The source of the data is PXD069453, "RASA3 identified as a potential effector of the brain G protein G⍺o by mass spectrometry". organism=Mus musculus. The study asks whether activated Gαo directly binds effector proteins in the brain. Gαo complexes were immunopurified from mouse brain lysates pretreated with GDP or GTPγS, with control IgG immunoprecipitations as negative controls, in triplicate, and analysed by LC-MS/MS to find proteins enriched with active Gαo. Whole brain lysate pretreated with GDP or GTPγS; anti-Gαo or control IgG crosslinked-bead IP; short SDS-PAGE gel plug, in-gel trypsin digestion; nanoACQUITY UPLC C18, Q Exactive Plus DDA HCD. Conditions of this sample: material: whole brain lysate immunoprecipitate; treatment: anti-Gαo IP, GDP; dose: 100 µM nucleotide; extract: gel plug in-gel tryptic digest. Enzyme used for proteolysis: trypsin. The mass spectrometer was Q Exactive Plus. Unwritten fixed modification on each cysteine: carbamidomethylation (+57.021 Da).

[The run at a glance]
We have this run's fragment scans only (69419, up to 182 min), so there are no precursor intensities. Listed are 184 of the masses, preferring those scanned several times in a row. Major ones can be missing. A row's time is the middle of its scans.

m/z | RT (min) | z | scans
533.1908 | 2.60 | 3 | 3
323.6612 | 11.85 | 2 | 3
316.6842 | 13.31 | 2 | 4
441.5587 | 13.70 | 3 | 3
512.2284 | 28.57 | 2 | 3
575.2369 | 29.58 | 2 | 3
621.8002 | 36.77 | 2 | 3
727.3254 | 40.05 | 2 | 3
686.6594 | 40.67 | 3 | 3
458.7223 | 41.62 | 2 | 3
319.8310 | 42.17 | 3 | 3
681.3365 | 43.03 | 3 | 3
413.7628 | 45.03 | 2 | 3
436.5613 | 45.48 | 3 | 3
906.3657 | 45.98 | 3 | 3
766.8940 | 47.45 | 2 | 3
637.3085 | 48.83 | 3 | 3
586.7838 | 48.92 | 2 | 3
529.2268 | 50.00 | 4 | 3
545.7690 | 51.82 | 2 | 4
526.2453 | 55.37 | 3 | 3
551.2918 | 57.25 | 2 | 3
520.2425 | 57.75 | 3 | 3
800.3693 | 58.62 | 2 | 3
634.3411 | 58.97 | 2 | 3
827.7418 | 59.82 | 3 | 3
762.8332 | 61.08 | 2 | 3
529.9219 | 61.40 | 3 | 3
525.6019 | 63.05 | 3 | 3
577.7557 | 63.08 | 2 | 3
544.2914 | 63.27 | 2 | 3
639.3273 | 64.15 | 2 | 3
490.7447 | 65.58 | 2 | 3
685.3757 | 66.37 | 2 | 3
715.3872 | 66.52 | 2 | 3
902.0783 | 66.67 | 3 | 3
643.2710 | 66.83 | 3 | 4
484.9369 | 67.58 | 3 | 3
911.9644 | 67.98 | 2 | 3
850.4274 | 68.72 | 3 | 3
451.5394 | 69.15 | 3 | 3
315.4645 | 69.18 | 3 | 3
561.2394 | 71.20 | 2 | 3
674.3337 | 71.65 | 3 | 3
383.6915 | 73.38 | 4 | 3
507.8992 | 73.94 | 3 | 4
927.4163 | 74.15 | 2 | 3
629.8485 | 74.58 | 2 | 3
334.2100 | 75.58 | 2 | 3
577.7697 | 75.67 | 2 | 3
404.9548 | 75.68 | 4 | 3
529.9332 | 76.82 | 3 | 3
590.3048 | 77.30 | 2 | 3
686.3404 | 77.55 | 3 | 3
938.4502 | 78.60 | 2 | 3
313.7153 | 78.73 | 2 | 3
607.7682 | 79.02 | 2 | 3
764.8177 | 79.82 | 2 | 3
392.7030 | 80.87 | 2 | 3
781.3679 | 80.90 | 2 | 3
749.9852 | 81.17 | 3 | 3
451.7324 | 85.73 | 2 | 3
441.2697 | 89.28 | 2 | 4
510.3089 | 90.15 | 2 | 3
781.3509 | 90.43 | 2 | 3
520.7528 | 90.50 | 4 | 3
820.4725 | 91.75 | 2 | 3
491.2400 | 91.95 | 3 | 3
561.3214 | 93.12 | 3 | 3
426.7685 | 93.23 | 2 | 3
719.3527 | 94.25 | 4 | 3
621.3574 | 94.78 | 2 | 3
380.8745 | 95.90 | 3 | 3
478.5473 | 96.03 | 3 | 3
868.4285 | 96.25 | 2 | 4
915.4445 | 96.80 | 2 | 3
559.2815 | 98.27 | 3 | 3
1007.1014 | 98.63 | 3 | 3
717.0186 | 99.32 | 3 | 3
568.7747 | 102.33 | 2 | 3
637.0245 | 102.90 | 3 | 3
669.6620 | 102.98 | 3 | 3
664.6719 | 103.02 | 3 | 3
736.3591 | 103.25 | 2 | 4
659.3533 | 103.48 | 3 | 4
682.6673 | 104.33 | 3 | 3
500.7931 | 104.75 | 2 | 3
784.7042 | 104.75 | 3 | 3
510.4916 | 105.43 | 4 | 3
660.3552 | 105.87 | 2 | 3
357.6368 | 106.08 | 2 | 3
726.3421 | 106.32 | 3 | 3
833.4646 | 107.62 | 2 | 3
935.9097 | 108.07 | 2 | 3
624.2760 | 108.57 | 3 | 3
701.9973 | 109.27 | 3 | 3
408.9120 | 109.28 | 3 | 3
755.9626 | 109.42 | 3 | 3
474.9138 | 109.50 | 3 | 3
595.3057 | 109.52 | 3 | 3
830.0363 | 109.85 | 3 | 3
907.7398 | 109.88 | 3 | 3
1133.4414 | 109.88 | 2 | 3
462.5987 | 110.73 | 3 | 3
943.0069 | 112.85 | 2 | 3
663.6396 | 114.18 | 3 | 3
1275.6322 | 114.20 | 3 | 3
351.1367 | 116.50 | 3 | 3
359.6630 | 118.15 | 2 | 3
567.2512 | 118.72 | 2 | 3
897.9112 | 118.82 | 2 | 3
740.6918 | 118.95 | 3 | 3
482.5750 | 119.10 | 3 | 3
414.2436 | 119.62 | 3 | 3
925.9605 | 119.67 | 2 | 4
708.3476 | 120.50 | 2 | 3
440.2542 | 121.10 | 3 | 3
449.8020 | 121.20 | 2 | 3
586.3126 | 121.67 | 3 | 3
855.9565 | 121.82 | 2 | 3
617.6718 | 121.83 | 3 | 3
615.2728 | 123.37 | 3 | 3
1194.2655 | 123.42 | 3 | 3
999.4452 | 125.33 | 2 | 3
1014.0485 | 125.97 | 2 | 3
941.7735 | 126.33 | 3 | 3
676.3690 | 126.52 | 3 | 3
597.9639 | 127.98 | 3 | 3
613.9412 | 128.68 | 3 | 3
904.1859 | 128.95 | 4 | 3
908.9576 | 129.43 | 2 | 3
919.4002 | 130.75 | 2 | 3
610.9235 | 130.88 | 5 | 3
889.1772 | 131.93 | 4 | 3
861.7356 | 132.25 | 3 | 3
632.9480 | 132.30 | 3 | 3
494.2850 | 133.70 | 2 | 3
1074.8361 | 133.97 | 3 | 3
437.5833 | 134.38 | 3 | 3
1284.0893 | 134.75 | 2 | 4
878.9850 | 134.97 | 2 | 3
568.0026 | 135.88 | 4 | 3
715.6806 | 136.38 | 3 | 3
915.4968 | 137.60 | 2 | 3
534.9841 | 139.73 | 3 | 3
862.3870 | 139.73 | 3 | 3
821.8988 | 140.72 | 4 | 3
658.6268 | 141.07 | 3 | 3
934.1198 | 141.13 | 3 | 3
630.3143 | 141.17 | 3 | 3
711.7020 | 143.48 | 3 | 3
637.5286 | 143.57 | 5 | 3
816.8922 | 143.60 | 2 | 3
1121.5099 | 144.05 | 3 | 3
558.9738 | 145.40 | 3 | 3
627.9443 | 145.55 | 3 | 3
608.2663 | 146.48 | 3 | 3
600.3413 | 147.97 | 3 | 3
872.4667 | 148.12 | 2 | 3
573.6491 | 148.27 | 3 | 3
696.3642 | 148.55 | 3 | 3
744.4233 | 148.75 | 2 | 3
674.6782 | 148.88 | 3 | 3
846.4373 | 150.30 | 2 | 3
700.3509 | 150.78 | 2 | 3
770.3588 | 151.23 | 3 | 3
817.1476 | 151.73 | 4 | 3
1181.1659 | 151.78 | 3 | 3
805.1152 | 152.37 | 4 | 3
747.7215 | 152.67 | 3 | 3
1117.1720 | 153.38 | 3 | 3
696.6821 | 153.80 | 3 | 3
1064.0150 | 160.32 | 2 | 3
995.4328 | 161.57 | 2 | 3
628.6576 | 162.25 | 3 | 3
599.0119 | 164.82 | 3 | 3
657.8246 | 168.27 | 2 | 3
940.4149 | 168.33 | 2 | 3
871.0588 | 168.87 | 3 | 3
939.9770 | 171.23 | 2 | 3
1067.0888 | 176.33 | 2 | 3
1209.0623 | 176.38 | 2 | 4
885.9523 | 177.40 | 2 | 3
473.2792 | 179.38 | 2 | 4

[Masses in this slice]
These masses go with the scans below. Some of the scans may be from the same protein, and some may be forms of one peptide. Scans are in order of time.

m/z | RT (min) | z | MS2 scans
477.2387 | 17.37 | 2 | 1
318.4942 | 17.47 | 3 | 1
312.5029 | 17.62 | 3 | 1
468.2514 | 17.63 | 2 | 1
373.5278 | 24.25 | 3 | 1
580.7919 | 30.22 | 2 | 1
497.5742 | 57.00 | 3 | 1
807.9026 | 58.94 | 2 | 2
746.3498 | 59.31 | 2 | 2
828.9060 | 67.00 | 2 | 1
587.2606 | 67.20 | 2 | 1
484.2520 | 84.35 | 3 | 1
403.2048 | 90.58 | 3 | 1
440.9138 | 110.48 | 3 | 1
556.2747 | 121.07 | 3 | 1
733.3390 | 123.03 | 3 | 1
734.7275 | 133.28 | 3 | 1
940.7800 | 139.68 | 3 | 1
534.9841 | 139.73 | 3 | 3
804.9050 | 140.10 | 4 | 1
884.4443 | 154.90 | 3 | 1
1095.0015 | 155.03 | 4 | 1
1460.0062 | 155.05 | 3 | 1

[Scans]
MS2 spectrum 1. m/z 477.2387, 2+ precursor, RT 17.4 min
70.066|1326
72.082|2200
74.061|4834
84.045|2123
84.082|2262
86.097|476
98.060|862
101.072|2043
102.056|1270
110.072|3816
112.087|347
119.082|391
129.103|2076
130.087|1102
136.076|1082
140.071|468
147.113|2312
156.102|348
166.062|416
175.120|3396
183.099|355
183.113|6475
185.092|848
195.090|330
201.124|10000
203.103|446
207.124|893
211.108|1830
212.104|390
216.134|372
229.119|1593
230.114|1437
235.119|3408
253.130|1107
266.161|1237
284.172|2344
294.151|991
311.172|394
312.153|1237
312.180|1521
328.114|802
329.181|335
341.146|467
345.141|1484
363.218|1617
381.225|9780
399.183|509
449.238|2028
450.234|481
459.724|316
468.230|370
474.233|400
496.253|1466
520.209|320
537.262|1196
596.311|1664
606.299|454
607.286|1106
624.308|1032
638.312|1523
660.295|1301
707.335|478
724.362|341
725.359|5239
Interpreted peaks: {"y1+": 147.113, "y2+": 284.172, "y3+": 381.225, "y4+": 496.253, "y5+": 624.308, "y6+": 725.359, "b2+": 229.119, "y1-H2O+": 129.103, "y1-NH3+": 130.087, "y2-H2O+": 266.161, "y5-H2O+": 606.299, "y5-NH3+": 607.286, "b2-H2O+": 211.108, "b3-H2O+": 312.153, "a1+": 102.056, "a2+": 201.124, "precursor-H2O++": 468.230, "int(PH-CO)": 207.124, "int(TQ-H2O)": 212.104, "int(TQ)": 230.114, "int(PH)": 235.119, "int(VTQ-H2O)": 311.172, "int(VTQ)": 329.181, "int(QDP)": 341.146, "int(TQD)": 345.141, "imm(P)": 70.066, "imm(V)": 72.082, "imm(T)": 74.061, "imm(E-H2O)": 84.045, "imm(K-NH3)": 84.082, "imm(Q)": 101.072, "imm(H)": 110.072}
Call: EVTQDPHK (prob. 0.99)
From: Ankyrin-2 (Ank2, Q8C8R3)

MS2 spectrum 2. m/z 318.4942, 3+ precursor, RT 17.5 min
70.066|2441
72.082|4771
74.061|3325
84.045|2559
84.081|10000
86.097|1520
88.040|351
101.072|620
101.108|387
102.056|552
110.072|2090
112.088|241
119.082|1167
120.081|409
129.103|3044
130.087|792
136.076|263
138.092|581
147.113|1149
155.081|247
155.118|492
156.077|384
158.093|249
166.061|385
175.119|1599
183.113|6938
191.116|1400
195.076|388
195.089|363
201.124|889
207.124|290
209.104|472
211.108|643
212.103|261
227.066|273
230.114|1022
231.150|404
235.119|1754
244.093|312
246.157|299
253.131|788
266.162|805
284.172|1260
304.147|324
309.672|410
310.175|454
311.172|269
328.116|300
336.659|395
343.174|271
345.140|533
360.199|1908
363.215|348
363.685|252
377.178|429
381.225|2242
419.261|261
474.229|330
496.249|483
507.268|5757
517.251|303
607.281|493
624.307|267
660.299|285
The same neutral mass as scan 1, in a different charge state and at about the same time. Shared peaks include scan 1's y1+, y2+, y3+, y4+ and y5+.
Interpreted peaks: {"y1+": 147.113, "y1++": 74.061, "y2+": 284.172, "y3+": 381.225, "y3++": 191.116, "y4+": 496.249, "y5+": 624.307, "y1-H2O+": 129.103, "y1-NH3+": 130.087, "y2-H2O+": 266.162, "y3-H2O+": 363.215, "y5-NH3+": 607.281, "y5-NH3++": 304.147, "b2-H2O+": 211.108, "a1+": 102.056, "a2+": 201.124, "int(TQD)": 345.140, "imm(P)": 70.066, "imm(V)": 72.082, "imm(E-H2O)": 84.045, "imm(K-NH3)": 84.081, "imm(D)": 88.040, "imm(Q)": 101.072, "imm(K)": 101.108, "imm(H)": 110.072}
Call: EVTQDPHK (prob. 0.99)
From: Ankyrin-2 (Ank2, Q8C8R3)

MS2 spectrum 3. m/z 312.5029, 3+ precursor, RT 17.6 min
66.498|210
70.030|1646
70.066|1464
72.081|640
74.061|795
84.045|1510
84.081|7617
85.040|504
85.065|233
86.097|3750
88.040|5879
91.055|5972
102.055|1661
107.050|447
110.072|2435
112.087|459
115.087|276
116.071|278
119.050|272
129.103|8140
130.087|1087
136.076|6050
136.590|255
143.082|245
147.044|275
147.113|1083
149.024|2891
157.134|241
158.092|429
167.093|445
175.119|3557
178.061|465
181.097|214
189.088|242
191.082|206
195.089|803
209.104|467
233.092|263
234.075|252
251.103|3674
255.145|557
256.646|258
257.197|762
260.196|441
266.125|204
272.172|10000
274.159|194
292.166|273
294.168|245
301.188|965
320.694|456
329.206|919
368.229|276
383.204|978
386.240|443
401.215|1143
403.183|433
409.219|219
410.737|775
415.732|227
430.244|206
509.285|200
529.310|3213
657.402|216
Interpreted peaks: {"y1+": 175.119, "y2+": 272.172, "y2++": 136.590, "y3+": 401.215, "y4+": 529.310, "y5+": 657.402, "y5++": 329.206, "y6++": 410.737, "y6+++": 274.159, "y1-NH3+": 158.092, "y2-NH3+": 255.145, "y3-H2O+": 383.204, "y4-NH3++": 256.646, "y5-NH3++": 320.694, "a1+": 88.040, "a2+": 251.103, "int(KK)": 257.197, "int(YK)": 292.166, "int(KKE-H2O)": 368.229, "int(KKE)": 386.240, "imm(P)": 70.066, "imm(E-H2O)": 84.045, "imm(K-NH3)": 84.081, "imm(E)": 102.055, "imm(R-NH3)": 112.087, "imm(Y)": 136.076}
Call: DYKKEPR (prob. 0.99)
From: Ankyrin-2 (Ank2, Q8C8R3)

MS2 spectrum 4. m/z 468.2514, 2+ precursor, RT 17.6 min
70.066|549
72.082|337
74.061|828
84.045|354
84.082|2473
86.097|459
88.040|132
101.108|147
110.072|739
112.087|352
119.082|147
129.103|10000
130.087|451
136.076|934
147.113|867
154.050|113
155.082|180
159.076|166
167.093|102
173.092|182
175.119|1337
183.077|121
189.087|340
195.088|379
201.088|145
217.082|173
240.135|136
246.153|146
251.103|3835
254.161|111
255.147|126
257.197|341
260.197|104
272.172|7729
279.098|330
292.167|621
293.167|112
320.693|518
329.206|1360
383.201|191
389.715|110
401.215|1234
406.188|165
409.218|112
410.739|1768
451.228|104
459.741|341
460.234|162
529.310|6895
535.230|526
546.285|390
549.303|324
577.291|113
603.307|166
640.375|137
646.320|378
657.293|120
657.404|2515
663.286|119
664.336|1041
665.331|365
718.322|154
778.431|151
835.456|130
The same neutral mass as scan 3, in a different charge state and at about the same time. Shared peaks include that scan's y1+, y2+, y3+, y4+, y5+, y5++ and y6++.
Interpreted peaks: {"y1+": 175.119, "y2+": 272.172, "y3+": 401.215, "y4+": 529.310, "y5+": 657.404, "y5++": 329.206, "y6++": 410.739, "b2+": 279.098, "b5+": 664.336, "y2-H2O+": 254.161, "y2-NH3+": 255.147, "y3-H2O+": 383.201, "y5-NH3+": 640.375, "y5-NH3++": 320.693, "b5-H2O+": 646.320, "a1+": 88.040, "a2+": 251.103, "precursor-NH3++": 459.741, "int(KK)": 257.197, "int(YK)": 292.167, "int(YKKE)": 549.303, "imm(P)": 70.066, "imm(E-H2O)": 84.045, "imm(K-NH3)": 84.082, "imm(K)": 101.108, "imm(R-NH3)": 112.087, "imm(Y)": 136.076}
Call: DYKKEPR (prob. 0.99)
From: Ankyrin-2 (Ank2, Q8C8R3)

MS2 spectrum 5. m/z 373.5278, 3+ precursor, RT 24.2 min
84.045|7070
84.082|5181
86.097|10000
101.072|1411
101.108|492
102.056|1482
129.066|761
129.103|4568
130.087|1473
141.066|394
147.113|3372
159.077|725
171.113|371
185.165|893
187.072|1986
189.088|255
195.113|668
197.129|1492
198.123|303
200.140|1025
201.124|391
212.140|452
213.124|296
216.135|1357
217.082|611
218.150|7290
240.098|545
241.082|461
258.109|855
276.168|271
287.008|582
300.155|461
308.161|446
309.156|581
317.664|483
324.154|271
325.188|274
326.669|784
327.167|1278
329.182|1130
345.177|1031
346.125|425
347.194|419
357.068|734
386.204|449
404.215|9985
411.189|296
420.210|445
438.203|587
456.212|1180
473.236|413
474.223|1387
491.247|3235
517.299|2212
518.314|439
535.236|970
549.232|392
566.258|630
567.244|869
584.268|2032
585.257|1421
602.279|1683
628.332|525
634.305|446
Interpreted peaks: {"y1+": 147.113, "y2+": 218.150, "y3+": 347.194, "y4+": 404.215, "y5+": 517.299, "b2+": 216.135, "b3+": 345.177, "b4+": 474.223, "b5+": 602.279, "y1-H2O+": 129.103, "y1-NH3+": 130.087, "y2-H2O+": 200.140, "y2-NH3+": 201.124, "y3-H2O+": 329.182, "y4-H2O+": 386.204, "y6-NH3+": 628.332, "b2-H2O+": 198.123, "b3-H2O+": 327.167, "b4-H2O+": 456.212, "b5-H2O+": 584.268, "b5-NH3+": 585.257, "a1+": 101.108, "int(GE-CO)": 159.077, "int(IG)": 171.113, "int(GE)": 187.072, "int(SE-CO)": 189.088, "int(SE)": 217.082, "int(EQ-H2O)": 240.098, "int(EQ)": 258.109, "int(IGE)": 300.155, "int(SEE)": 346.125, "imm(E-H2O)": 84.045, "imm(K-NH3)": 84.082, "imm(L/I)": 86.097, "imm(Q)": 101.072, "imm(E)": 102.056}
Call: KSEEQIGEAK (prob. 0.99)
From: Ankyrin-2 (Ank2, Q8C8R3)

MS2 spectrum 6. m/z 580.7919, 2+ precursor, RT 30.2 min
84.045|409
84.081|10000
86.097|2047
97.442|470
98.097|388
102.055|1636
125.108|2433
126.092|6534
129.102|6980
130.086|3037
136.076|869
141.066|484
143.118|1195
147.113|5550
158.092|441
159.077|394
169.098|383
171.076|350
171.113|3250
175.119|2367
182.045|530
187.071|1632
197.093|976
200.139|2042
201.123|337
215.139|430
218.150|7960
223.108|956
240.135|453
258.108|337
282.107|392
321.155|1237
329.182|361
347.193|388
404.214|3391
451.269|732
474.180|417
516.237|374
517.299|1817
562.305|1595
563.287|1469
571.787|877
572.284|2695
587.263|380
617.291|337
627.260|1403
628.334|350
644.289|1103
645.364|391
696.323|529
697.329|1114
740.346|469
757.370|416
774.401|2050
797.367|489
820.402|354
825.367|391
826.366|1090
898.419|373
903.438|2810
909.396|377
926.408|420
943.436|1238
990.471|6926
Relative to scan 5, the neutral mass is about 42.01 Da heavier. The peaks in common include scan 5's y1+, y2+, y3+, y4+ and y5+. Moved by the same mass: that scan's b5+ to 644.289.
Interpreted peaks: {"y1+": 147.113, "y2+": 218.150, "y3+": 347.193, "y4+": 404.214, "y5+": 517.299, "y7+": 774.401, "y8+": 903.438, "y9+": 990.471, "b1+": 171.113, "b5+": 644.289, "b6+": 757.370, "b8+": 943.436, "y1-H2O+": 129.102, "y1-NH3+": 130.086, "y2-H2O+": 200.139, "y2-NH3+": 201.123, "y3-H2O+": 329.182, "y6-NH3+": 628.334, "b2-H2O+": 240.135, "b5-NH3+": 627.260, "b6-NH3+": 740.346, "b7-NH3+": 797.367, "b8-NH3+": 926.408, "a1+": 143.118, "precursor-H2O++": 571.787, "precursor-NH3++": 572.284, "int(GE-CO)": 159.077, "int(GE)": 187.071, "int(EQ)": 258.108, "int(SEEQ)": 474.180, "imm(E-H2O)": 84.045, "imm(K-NH3)": 84.081, "imm(L/I)": 86.097, "imm(E)": 102.055}
Call: [+42.0106]-KSEEQIGEAK (prob. 0.90)
From: Ankyrin-2 (Ank2, Q8C8R3)

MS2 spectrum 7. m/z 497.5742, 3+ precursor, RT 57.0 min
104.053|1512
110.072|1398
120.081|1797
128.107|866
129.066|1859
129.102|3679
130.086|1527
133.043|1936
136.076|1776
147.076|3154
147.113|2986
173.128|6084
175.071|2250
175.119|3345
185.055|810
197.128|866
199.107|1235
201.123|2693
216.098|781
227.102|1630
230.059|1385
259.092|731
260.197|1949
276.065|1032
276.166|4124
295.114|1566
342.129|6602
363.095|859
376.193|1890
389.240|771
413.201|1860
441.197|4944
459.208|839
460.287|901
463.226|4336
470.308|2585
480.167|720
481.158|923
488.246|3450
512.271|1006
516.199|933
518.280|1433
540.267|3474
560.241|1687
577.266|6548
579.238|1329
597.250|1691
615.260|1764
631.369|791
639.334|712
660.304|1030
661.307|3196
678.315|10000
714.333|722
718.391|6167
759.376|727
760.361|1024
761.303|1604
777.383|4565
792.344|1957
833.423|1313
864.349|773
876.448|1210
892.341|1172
Interpreted peaks: {"y1+": 175.119, "y3+": 376.193, "y4+": 463.226, "y5+": 577.266, "y6+": 678.315, "y7+": 777.383, "y8+": 876.448, "b2+": 175.071, "b5+": 516.199, "b6+": 615.260, "b7+": 714.333, "y5-NH3+": 560.241, "y6-H2O+": 660.304, "y7-H2O+": 759.376, "y7-NH3+": 760.361, "b6-H2O+": 597.250, "a2+": 147.076, "int(PED)": 342.129, "int(PEDV)": 441.197, "int(PEDVV)": 540.267, "int(PEDVVV)": 639.334}
Call: SSPEDVVVTNSSNR (prob. 0.99)
From: Ankyrin-2 (Ank2, Q8C8R3)

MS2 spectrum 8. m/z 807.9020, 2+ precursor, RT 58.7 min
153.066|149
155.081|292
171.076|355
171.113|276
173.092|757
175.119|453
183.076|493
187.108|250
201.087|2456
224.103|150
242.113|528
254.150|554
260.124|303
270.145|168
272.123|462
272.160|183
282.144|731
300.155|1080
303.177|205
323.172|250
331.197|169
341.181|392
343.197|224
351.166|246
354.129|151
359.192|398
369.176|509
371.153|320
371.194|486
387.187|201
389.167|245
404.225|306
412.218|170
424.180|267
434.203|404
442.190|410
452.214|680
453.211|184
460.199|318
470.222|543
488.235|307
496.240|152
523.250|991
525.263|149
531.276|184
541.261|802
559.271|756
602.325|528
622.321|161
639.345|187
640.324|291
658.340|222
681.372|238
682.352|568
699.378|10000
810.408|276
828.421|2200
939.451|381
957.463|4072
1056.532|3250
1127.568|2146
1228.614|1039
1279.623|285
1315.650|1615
Interpreted peaks: {"y1+": 175.119, "y2+": 303.177, "y3+": 404.225, "y5+": 602.325, "y6+": 699.378, "y7+": 828.421, "y8+": 957.463, "y9+": 1056.532, "y10+": 1127.568, "y11+": 1228.614, "y12+": 1315.650, "b2+": 201.087, "b3+": 300.155, "b4+": 387.187, "b5+": 488.235, "b6+": 559.271, "b7+": 658.340, "y6-H2O+": 681.372, "y6-NH3+": 682.352, "y7-H2O+": 810.408, "y8-H2O+": 939.451, "b2-H2O+": 183.076, "b3-H2O+": 282.144, "b4-H2O+": 369.176, "b5-H2O+": 470.222, "b6-H2O+": 541.261, "b7-H2O+": 640.324, "a2+": 173.092, "a3+": 272.160, "a4+": 359.192, "a6+": 531.276, "int(AV)": 171.113, "int(VS)": 187.108, "int(STA-H2O)": 242.113, "int(STA)": 260.124, "int(PPTTQ)": 525.263}
Call: EAVSTAVEEPPTTQR (prob. 0.99)
From: Ankyrin-2 (Ank2, Q8C8R3)

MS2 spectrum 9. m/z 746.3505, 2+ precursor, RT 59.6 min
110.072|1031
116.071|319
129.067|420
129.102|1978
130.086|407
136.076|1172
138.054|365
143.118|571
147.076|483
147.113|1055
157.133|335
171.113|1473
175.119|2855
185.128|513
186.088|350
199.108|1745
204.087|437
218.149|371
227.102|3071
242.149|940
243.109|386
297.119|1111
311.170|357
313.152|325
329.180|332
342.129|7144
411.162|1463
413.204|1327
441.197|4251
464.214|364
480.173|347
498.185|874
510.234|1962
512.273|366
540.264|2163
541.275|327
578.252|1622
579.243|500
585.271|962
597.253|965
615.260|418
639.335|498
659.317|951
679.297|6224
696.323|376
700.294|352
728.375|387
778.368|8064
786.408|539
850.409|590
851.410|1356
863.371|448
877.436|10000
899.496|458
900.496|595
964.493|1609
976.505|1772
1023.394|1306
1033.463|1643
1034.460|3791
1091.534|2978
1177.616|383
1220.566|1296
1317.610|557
Against scan 7, the neutral mass is about 0.99 Da heavier. Shared peaks include scan 7's b6+ and y1+. Shifted by that mass: that scan's y4+ to 464.214, y5+ to 578.252, y6+ to 679.297, y7+ to 778.368, y8+ to 877.436.
Interpreted peaks: {"y1+": 175.119, "y4+": 464.214, "y5+": 578.252, "y6+": 679.297, "y7+": 778.368, "y8+": 877.436, "y9+": 976.505, "y10+": 1091.534, "y11+": 1220.566, "y12++": 659.317, "b6+": 615.260, "b5-H2O+": 498.185, "b6-H2O+": 597.253, "b7-H2O+": 696.323, "a2+": 147.076, "int(PE-CO)": 199.108, "int(PE)": 227.102, "int(PED)": 342.129, "int(PEDV)": 441.197, "int(PEDVV)": 540.264, "int(PEDVVV)": 639.335}
Call: SSPEDVVVTNSSN[+0.9840]R (prob. 0.90) or SSPEDVVVTN[+0.9840]SSNR (prob. 0.05)
The peaks do not settle the modification site.
From: Ankyrin-2 (Ank2, Q8C8R3)

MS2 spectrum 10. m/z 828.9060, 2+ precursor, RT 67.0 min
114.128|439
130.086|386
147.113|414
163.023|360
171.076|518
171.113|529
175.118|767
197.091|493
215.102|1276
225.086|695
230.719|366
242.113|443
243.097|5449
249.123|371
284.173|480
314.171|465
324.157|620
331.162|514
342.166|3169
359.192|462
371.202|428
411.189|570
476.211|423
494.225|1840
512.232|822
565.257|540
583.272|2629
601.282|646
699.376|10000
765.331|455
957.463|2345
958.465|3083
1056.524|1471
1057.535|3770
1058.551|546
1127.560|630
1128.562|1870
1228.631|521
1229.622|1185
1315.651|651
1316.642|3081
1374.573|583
Relative to scan 8, this peptide measures about 42.01 Da heavier. Shared peaks include scan 8's y1+, y6+, y8+, y9+, y10+ and y12+. Moved by the same mass: that scan's b2+ to 243.097, b3+ to 342.166, b6+ to 601.282.
Interpreted peaks: {"y1+": 175.118, "y6+": 699.376, "y8+": 957.463, "y9+": 1056.524, "y10+": 1127.560, "y12+": 1315.651, "b2+": 243.097, "b3+": 342.166, "b6+": 601.282, "b2-H2O+": 225.086, "b3-H2O+": 324.157, "b4-H2O+": 411.189, "b5-H2O+": 512.232, "b6-H2O+": 583.272, "a2+": 215.102, "a3+": 314.171, "int(AV)": 171.113, "int(TTQ)": 331.162, "int(AVST)": 359.192}
Call: [+42.0106]-EAVSTAVEEPPTTQR (prob. 0.80)
From: Ankyrin-2 (Ank2, Q8C8R3), if the peptide is right

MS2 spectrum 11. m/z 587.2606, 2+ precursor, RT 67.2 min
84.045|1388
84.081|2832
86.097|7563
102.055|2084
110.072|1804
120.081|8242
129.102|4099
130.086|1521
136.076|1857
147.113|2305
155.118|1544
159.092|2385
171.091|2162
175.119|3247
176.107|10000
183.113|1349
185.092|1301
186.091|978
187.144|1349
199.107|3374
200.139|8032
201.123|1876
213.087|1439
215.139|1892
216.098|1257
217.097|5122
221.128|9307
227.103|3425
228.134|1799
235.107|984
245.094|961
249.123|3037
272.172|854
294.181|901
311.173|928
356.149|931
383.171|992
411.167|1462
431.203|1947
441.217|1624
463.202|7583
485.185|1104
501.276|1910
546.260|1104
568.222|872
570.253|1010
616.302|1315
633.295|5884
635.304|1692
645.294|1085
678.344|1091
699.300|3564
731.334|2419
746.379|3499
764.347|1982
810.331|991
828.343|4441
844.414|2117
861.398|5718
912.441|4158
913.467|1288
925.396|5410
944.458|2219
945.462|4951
Interpreted peaks: {"y1+": 147.113, "y2+": 294.181, "y3+": 441.217, "y4+": 570.253, "y5+": 699.300, "y6+": 828.343, "y7+": 925.396, "y7++": 463.202, "b2+": 249.123, "y1-H2O+": 129.102, "y1-NH3+": 130.086, "y5-CH4SO+": 635.304, "y6-CH4SO+": 764.347, "y6-H2O+": 810.331, "y7-CH4SO+": 861.398, "y7-CH4SO++": 431.203, "a2+": 221.128, "int(PEEE)": 485.185, "imm(E-H2O)": 84.045, "imm(K-NH3)": 84.081, "imm(E)": 102.055, "imm(F)": 120.081}
Call: FTPEEEM[+15.9949]FK (prob. 0.99)
From: Ankyrin-2 (Ank2, Q8C8R3)
Probably mixed in: NITLDDASAPR (2+, m/z 586.80): y1+ 175.119, b2+ 228.134, y2+ 272.172, y5+ 501.276, y6+ 616.302, y7+ 731.334, y8+ 844.414, y9+ 945.462

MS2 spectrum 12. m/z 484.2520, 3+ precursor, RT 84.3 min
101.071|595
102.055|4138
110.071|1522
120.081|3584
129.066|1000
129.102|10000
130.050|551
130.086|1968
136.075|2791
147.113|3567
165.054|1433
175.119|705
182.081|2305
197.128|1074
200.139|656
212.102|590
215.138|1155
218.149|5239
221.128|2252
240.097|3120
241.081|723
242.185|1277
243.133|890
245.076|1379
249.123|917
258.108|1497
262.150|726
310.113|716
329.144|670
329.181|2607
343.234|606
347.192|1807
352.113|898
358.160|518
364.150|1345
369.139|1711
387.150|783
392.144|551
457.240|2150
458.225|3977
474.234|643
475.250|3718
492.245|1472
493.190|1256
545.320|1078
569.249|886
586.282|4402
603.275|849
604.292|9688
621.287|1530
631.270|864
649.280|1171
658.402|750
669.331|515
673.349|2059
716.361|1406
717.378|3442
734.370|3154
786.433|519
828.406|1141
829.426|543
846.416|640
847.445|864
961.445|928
Interpreted peaks: {"y1+": 147.113, "y2+": 218.149, "y3+": 347.192, "y4+": 475.250, "y5+": 604.292, "y6+": 717.378, "y7+": 846.416, "y8+": 961.445, "y11++": 669.331, "b2+": 242.185, "b3+": 343.234, "b6+": 734.370, "y1-H2O+": 129.102, "y1-NH3+": 130.086, "y2-H2O+": 200.139, "y3-H2O+": 329.181, "y4-H2O+": 457.240, "y4-NH3+": 458.225, "y5-H2O+": 586.282, "y7-H2O+": 828.406, "b6-H2O+": 716.361, "int(EL-CO)": 215.138, "int(TF-CO)": 221.128, "int(EQ-H2O)": 240.097, "int(EL)": 243.133, "int(DE)": 245.076, "int(TF)": 249.123, "int(EQ)": 258.108, "int(QEA)": 329.144, "int(DEL)": 358.160, "int(TFD)": 364.150, "int(EQE-H2O)": 369.139, "int(EQE)": 387.150, "int(FDE)": 392.144, "int(KTFD)": 492.245, "int(TFDE)": 493.190, "imm(Q)": 101.071, "imm(E)": 102.055, "imm(F)": 120.081}
Call: IKTFDELEQEAK (prob. 0.99)
From: Ankyrin-2 (Ank2, Q8C8R3)

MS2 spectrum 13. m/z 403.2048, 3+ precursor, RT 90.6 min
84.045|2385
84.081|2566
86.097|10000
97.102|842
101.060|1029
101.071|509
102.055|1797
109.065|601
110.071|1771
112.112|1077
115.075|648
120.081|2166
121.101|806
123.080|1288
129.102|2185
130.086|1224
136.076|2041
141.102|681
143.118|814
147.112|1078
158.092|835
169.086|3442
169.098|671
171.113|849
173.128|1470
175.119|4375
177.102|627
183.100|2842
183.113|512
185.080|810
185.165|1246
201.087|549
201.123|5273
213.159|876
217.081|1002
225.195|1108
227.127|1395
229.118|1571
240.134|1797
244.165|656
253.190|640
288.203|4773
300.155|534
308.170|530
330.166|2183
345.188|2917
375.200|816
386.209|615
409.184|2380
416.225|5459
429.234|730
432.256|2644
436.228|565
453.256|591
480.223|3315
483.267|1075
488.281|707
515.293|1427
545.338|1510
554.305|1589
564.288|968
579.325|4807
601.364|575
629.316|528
Interpreted peaks: {"y1+": 175.119, "y3+": 409.184, "y4+": 480.223, "b2+": 217.081, "b3+": 330.166, "b4+": 429.234, "b6+": 629.316, "y1-NH3+": 158.092, "y3-CH4SO+": 345.188, "y4-CH4SO+": 416.225, "y5-CH4SO+": 515.293, "int(VAE)": 300.155, "imm(E-H2O)": 84.045, "imm(L/I)": 86.097, "imm(E)": 102.055}
Call: TDLVAEVASM[+15.9949]R (prob. 0.99)
From: Ankyrin-2 (Ank2, Q8C8R3)

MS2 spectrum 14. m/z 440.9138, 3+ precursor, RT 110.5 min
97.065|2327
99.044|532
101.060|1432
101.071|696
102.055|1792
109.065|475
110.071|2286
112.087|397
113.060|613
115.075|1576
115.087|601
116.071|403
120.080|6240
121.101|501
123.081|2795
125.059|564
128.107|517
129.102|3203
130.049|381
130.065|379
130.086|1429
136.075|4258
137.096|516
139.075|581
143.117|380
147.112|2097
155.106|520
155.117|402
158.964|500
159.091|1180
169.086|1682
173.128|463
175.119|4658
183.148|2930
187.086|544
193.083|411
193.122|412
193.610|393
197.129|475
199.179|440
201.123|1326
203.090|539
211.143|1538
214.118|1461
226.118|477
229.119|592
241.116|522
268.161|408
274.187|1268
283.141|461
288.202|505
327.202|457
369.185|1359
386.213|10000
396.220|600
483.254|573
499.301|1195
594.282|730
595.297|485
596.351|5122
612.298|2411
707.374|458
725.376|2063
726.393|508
Interpreted peaks: {"y1+": 175.119, "y3+": 386.213, "y3++": 193.610, "y4+": 499.301, "y5+": 596.351, "b5+": 483.254, "b6+": 612.298, "b7+": 725.376, "y3-NH3+": 369.185, "b6-H2O+": 594.282, "b7-H2O+": 707.374, "int(PQG)": 283.141, "int(PQGL)": 396.220, "imm(Q)": 101.071, "imm(E)": 102.055, "imm(R-NH3)": 112.087}
Call: SPQGLELPLPNR (prob. 0.99)
From: Ankyrin-2 (Ank2, Q8C8R3)

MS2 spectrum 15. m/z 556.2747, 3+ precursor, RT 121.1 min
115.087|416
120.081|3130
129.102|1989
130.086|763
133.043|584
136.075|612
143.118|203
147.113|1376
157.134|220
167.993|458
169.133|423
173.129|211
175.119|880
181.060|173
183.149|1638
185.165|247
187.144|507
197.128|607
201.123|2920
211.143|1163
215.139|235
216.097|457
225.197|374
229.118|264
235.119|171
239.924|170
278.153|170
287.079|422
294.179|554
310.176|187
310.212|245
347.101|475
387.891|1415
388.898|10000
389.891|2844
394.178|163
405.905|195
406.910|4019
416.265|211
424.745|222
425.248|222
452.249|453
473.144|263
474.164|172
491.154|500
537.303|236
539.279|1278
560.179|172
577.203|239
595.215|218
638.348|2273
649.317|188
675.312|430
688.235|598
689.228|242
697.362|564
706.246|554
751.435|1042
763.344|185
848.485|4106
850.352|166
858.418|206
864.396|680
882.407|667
Interpreted peaks: {"y1+": 147.113, "y2+": 294.179, "y4+": 452.249, "y5+": 539.279, "y6+": 638.348, "y7+": 751.435, "y8+": 848.485, "y8++": 424.745, "b5+": 491.154, "b7+": 706.246, "y1-H2O+": 129.102, "y1-NH3+": 130.086, "b3-H2O+": 287.079, "b5-H2O+": 473.144, "b6-H2O+": 560.179, "b7-H2O+": 688.235, "b7-NH3+": 689.228, "int(PLV)": 310.212, "int(CGE)": 347.101, "imm(F)": 120.081, "imm(C(cam))": 133.043, "y8++ isotope": 425.248}
Call: GSCGESQLPLVSSAFK (prob. 0.99)
From: Ankyrin-2 (Ank2, Q8C8R3)

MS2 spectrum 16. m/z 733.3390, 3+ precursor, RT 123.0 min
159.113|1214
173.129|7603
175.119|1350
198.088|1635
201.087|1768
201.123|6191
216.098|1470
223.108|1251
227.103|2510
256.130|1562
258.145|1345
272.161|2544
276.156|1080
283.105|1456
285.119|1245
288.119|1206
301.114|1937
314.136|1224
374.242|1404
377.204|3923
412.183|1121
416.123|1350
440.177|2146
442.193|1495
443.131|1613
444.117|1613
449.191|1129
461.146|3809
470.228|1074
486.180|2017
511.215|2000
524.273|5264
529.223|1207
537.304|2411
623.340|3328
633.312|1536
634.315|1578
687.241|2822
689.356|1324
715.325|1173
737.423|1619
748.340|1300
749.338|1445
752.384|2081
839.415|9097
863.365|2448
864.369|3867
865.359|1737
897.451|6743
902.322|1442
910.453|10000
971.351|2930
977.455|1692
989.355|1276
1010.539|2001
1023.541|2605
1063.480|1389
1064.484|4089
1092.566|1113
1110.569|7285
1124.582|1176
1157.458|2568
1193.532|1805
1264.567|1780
Interpreted peaks: {"y2+": 276.156, "y3+": 377.204, "y4+": 524.273, "y5+": 623.340, "y6+": 752.384, "y7+": 839.415, "y8+": 910.453, "y9+": 1023.541, "y10+": 1110.569, "b3+": 301.114, "b4+": 461.146, "b6+": 687.241, "b9+": 989.355, "y2-H2O+": 258.145, "y10-H2O+": 1092.566, "b3-H2O+": 283.105, "b4-H2O+": 443.131, "b4-NH3+": 444.117, "b9-H2O+": 971.351, "b11-H2O+": 1157.458, "a2+": 216.098, "int(SL-CO)": 173.129, "int(SL)": 201.123, "int(PE)": 227.103, "int(SLA)": 272.161, "int(ASE)": 288.119, "int(PES)": 314.136, "int(PESQ)": 442.193, "int(PESQS)": 529.223}
Call: QDGCPESQSVSLASEVFTEK (prob. 0.99)
From: Ankyrin-2 (Ank2, Q8C8R3)

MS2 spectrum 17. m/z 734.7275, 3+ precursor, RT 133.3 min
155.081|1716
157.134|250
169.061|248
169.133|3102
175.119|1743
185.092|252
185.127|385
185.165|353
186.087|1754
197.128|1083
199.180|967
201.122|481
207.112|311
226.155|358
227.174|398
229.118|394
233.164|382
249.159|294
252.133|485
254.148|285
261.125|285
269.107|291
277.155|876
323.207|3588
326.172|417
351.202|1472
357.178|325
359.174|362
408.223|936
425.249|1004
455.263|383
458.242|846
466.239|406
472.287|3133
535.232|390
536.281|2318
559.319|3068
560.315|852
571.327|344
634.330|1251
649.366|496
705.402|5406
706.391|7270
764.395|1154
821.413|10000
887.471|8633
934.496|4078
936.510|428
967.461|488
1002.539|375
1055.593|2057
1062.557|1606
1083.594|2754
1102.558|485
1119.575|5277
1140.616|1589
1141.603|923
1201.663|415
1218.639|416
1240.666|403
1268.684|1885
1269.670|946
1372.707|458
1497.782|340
Interpreted peaks: {"y1+": 175.119, "y4+": 472.287, "y5+": 559.319, "y6+": 706.391, "y7+": 821.413, "y8+": 934.496, "y9+": 1062.557, "y10+": 1119.575, "y11+": 1218.639, "b4+": 466.239, "b6+": 634.330, "b9+": 887.471, "b11+": 1083.594, "b12+": 1140.616, "y4-NH3+": 455.263, "y10-NH3+": 1102.558, "a2+": 185.092, "a11+": 1055.593, "int(PG)": 155.081, "int(VP-CO)": 169.133, "int(GQ)": 186.087, "int(VP)": 197.128, "int(VT)": 201.122, "int(LD)": 229.118, "int(PGP)": 252.133, "int(VPG)": 254.148, "int(VPGP)": 351.202, "int(QLD)": 357.178, "int(PGPVG)": 408.223, "int(PGPVGQ)": 536.281}
Call: [-17.0265]-QTPRPAVPGPVGQLDFSPVTR (prob. 0.99)
From: Ankyrin-2 (Ank2, Q8C8R3)

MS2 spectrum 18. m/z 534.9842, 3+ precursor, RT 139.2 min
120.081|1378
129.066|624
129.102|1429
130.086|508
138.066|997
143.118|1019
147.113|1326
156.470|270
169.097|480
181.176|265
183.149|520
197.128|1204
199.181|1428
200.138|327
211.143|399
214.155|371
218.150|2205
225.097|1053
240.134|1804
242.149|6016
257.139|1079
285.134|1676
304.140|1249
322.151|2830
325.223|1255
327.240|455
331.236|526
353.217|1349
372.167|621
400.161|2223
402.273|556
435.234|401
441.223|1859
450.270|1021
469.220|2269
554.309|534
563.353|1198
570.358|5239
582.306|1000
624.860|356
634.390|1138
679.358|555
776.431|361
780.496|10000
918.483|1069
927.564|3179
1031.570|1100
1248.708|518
Interpreted peaks: {"y1+": 147.113, "y2+": 218.150, "y3+": 331.236, "y4+": 402.273, "y6+": 570.358, "y8+": 780.496, "y9+": 927.564, "y12+": 1248.708, "y12++": 624.860, "b2+": 129.066, "b3+": 242.149, "y1-H2O+": 129.102, "y1-NH3+": 130.086, "y2-H2O+": 200.138, "a3+": 214.155, "int(PA)": 169.097, "int(LP-CO)": 183.149, "int(LP)": 211.143, "int(SH)": 225.097, "int(PAA)": 240.134, "int(HF-CO)": 257.139, "int(HF)": 285.134, "int(PSH-H2O)": 304.140, "int(PSH)": 322.151, "int(LPAA)": 353.217, "int(SHF)": 372.167, "int(LPSH)": 435.234, "int(PLPAA)": 450.270, "int(PSHF)": 469.220, "int(PLPAAI)": 563.353, "int(PSHFPL)": 679.358, "imm(F)": 120.081}
Call: AGILPSHFPLPAAIAK (prob. 0.99)
From: Ankyrin-2 (Ank2, Q8C8R3)

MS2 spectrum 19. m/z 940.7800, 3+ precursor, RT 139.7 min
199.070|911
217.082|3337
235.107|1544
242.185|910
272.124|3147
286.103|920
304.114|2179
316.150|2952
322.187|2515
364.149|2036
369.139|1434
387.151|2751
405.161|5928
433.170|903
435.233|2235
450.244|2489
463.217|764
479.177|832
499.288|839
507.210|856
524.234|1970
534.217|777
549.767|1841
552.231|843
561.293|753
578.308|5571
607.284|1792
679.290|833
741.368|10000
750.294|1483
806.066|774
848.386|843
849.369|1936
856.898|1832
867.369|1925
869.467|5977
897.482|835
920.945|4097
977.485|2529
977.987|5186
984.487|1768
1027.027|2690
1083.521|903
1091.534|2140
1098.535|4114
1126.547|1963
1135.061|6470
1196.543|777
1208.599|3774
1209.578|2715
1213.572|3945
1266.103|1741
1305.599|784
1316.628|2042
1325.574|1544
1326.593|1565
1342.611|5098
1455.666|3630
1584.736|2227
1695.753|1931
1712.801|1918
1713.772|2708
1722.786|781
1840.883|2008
Interpreted peaks: {"y2+": 322.187, "y3+": 450.244, "y4+": 578.308, "y5+": 741.368, "y6+": 869.467, "y6++": 435.233, "y7+": 984.487, "y8+": 1098.535, "y8++": 549.767, "y9+": 1213.572, "y9++": 607.284, "y10+": 1342.611, "y11+": 1455.666, "y12+": 1584.736, "y13+": 1712.801, "y13++": 856.898, "y14+": 1840.883, "y14++": 920.945, "y15++": 977.485, "y16++": 1027.027, "y17++": 1091.534, "y18++": 1135.061, "y19++": 1208.599, "y20++": 1266.103, "y21++": 1316.628, "b4+": 405.161, "b5+": 552.231, "b8+": 867.369, "b15+": 1722.786, "y9-NH3+": 1196.543, "y10-NH3+": 1325.574, "y13-NH3+": 1695.753, "y13-NH3++": 848.386, "y18-NH3++": 1126.547, "b3-H2O+": 272.124, "b4-H2O+": 387.151, "b5-H2O+": 534.217, "b7-H2O+": 750.294, "b8-H2O+": 849.369, "a5+": 524.234, "int(TD-H2O)": 199.070, "int(TD)": 217.082, "int(FS)": 235.107, "int(IK)": 242.185, "int(STD-H2O)": 286.103, "int(STD)": 304.114, "int(SEV)": 316.150, "int(TDF)": 364.149, "int(FSEV)": 463.217, "int(DFSE)": 479.177, "int(IKQE)": 499.288, "y15++ isotope": 977.987}
Call: TSTDFSEVIKQELEDNDKYQQFR (prob. 0.99)
From: Ankyrin-2 (Ank2, Q8C8R3)

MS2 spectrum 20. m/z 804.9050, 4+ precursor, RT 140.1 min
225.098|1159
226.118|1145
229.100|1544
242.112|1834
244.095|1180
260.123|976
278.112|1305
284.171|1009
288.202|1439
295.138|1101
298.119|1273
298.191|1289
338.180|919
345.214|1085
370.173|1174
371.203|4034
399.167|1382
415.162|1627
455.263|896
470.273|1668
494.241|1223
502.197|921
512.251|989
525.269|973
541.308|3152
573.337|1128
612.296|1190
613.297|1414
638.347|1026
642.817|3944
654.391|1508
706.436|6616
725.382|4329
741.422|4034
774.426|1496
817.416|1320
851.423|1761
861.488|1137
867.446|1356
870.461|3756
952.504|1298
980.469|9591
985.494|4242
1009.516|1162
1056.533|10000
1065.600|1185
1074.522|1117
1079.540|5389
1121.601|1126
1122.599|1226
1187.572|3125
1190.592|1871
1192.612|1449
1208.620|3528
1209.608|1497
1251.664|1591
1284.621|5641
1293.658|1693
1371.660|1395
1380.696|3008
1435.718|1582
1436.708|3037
Interpreted peaks: {"y2+": 284.171, "y3+": 371.203, "y4+": 470.273, "y5+": 541.308, "y6+": 654.391, "y7+": 741.422, "y8+": 870.461, "y9+": 985.494, "y10+": 1056.533, "y11+": 1187.572, "y12+": 1284.621, "y12++": 642.817, "y13+": 1371.660, "b4+": 370.173, "b6+": 612.296, "b7+": 725.382, "b15++": 817.416, "b3-H2O+": 295.138, "int(SH)": 225.098, "int(PQ)": 226.118, "int(PM)": 229.100, "int(PMAD)": 415.162, "int(PQGLE)": 525.269, "int(PQGLEL)": 638.347}
Call: SPQGLELPLPNRDSEVLSPMADESLAVSHK (prob. 0.90)
From: Ankyrin-2 (Ank2, Q8C8R3)

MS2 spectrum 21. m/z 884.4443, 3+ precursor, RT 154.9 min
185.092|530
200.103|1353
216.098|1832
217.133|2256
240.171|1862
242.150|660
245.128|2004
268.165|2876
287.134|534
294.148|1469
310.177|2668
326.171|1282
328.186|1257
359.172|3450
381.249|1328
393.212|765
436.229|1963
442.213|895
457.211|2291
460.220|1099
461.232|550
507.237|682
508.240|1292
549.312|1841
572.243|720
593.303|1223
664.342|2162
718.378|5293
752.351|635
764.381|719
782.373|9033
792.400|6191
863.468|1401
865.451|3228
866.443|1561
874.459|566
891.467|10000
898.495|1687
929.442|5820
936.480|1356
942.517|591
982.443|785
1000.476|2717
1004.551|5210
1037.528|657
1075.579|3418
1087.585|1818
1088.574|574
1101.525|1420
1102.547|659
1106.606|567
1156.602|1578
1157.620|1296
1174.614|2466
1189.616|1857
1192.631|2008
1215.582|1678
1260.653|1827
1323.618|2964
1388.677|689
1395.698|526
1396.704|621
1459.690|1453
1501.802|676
Interpreted peaks: {"y2+": 294.148, "y3+": 457.211, "y4+": 572.243, "y6+": 782.373, "y7+": 929.442, "y8+": 1000.476, "y9+": 1101.525, "y12+": 1459.690, "b2+": 200.103, "b4+": 436.229, "b5+": 549.312, "b6+": 664.342, "b7+": 792.400, "b8+": 891.467, "b9+": 1004.551, "b11+": 1192.631, "y3-CH4SO+": 393.212, "y4-CH4SO+": 508.240, "y6-CH4SO+": 718.378, "y8-CH4SO+": 936.480, "y9-CH4SO+": 1037.528, "y12-CH4SO+": 1395.698, "b10-H2O+": 1087.585, "b10-NH3+": 1088.574, "b11-H2O+": 1174.614, "a8+": 863.468, "int(SP)": 185.092, "int(NT)": 216.098, "int(PF-CO)": 217.133, "int(PF)": 245.128, "int(NTA)": 287.134, "int(PLD)": 326.171, "int(PFN)": 359.172, "int(PFNT)": 460.220, "y12-CH4SO+ isotope": 1396.704}
Call: AQVHLDQVITSPFNTAFPLDYM[+15.9949]K (prob. 0.99)
From: Ankyrin-2 (Ank2, Q8C8R3)

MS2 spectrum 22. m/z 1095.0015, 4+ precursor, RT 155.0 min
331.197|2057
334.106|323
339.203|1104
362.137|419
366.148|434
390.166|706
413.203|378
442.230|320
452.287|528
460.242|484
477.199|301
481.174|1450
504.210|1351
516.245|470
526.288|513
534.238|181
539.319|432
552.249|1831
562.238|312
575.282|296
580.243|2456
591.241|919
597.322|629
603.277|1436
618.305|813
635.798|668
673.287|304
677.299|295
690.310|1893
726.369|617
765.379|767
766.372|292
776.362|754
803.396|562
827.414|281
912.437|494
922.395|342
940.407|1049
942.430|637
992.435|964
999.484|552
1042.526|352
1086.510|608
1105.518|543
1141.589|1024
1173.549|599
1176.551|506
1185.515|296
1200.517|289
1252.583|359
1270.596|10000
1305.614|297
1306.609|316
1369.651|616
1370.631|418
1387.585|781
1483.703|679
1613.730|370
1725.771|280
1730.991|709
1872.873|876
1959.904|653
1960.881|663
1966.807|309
Interpreted peaks: {"y3+": 331.197, "y4+": 460.242, "y6+": 618.305, "y7+": 765.379, "y8+": 912.437, "y9+": 999.484, "y10+": 1086.510, "y11+": 1173.549, "y12+": 1270.596, "y12++": 635.798, "y13+": 1369.651, "y14+": 1483.703, "y17+": 1872.873, "y18+": 1959.904, "b3+": 366.148, "b4+": 481.174, "b5+": 580.243, "b6+": 677.299, "b7+": 776.362, "b9+": 992.435, "b10+": 1105.518, "b11+": 1176.551, "b12+": 1305.614, "b18+": 1966.807, "y4-H2O+": 442.230, "y12-H2O+": 1252.583, "b5-CH4SO+": 516.245, "b5-H2O+": 562.238, "a5+": 552.249, "int(AM[+15.9949]D)": 334.106, "int(PQI)": 339.203, "int(M[+15.9949]DV)": 362.137, "int(PYE)": 390.166, "int(PVSE)": 413.203, "int(PQII)": 452.287, "int(SPYE)": 477.199, "int(PYEN)": 504.210, "int(PVSEL)": 526.288, "int(PQIIS)": 539.319, "int(PVSELA)": 597.322, "int(PYENV)": 603.277, "b12+ isotope": 1306.609}
Call: FAM[+15.9949]DVPVSELAETDENSDPQIISPYENVPSSSFFSAEPSK (prob. 0.99)
From: Ankyrin-2 (Ank2, Q8C8R3)

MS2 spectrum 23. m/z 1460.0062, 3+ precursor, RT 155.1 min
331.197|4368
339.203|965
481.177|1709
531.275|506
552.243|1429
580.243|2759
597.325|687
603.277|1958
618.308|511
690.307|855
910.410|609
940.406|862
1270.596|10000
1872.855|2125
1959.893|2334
Interpreted peaks: {"y3+": 331.197, "y5+": 531.275, "y6+": 618.308, "y12+": 1270.596, "y17+": 1872.855, "y18+": 1959.893, "b4+": 481.177, "b5+": 580.243, "int(PQI)": 339.203, "int(PVSELA)": 597.325, "int(PYENV)": 603.277}
Call: FAM[+15.9949]DVPVSELAETDENSDPQIISPYENVPSSSFFSAEPSK via the M+1 peak (prob. 0.55)
From: Ankyrin-2 (Ank2, Q8C8R3), if the peptide is right

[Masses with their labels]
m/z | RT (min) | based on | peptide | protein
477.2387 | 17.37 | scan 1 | EVTQDPHK | Ank2
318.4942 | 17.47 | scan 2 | EVTQDPHK | Ank2
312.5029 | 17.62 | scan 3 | DYKKEPR | Ank2
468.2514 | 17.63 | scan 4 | DYKKEPR | Ank2
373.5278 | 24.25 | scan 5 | KSEEQIGEAK | Ank2
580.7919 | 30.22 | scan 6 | [+42.0106]-KSEEQIGEAK | Ank2
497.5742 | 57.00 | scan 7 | SSPEDVVVTNSSNR | Ank2
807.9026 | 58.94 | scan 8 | EAVSTAVEEPPTTQR | Ank2
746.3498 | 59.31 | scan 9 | SSPEDVVVTNSSN[+0.9840]R (site uncertain) | Ank2
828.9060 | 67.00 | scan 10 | [+42.0106]-EAVSTAVEEPPTTQR (uncertain) | Ank2, if the peptide is right
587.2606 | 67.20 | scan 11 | FTPEEEM[+15.9949]FK | Ank2
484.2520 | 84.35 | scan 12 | IKTFDELEQEAK | Ank2
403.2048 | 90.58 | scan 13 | TDLVAEVASM[+15.9949]R | Ank2
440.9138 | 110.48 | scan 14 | SPQGLELPLPNR | Ank2
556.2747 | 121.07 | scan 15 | GSCGESQLPLVSSAFK | Ank2
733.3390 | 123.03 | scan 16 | QDGCPESQSVSLASEVFTEK | Ank2
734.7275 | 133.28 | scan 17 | [-17.0265]-QTPRPAVPGPVGQLDFSPVTR | Ank2
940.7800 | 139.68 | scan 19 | TSTDFSEVIKQELEDNDKYQQFR | Ank2
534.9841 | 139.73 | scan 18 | AGILPSHFPLPAAIAK | Ank2
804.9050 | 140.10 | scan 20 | SPQGLELPLPNRDSEVLSPMADESLAVSHK | Ank2
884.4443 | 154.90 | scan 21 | AQVHLDQVITSPFNTAFPLDYM[+15.9949]K | Ank2
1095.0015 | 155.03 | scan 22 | FAM[+15.9949]DVPVSELAETDENSDPQIISPYENVPSSSFFSAEPSK | Ank2
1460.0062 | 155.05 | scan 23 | FAM[+15.9949]DVPVSELAETDENSDPQIISPYENVPSSSFFSAEPSK via the M+1 peak (uncertain) | Ank2, if the peptide is right

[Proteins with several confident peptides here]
- Scans 1, 2, 3, 4, 5, 6, 7, 8, 9, 11, 12, 13, 14, 15, 16, 17, 18, 19, 20, 21 and 22: 17 peptides of Ankyrin-2 (Ank2, Q8C8R3). These scans cover residues 2095-2117, 2125-2147, 2216-2225, 2273-2280, 2286-2321, 2364-2393, 2439-2465, 2541-2549, 2554-2565, 2569-2575, 2861-2900, 2923-2936, 3173-3187 and 3196-3216 of its 3898 residues. Scans 10 and 23 may belong here too.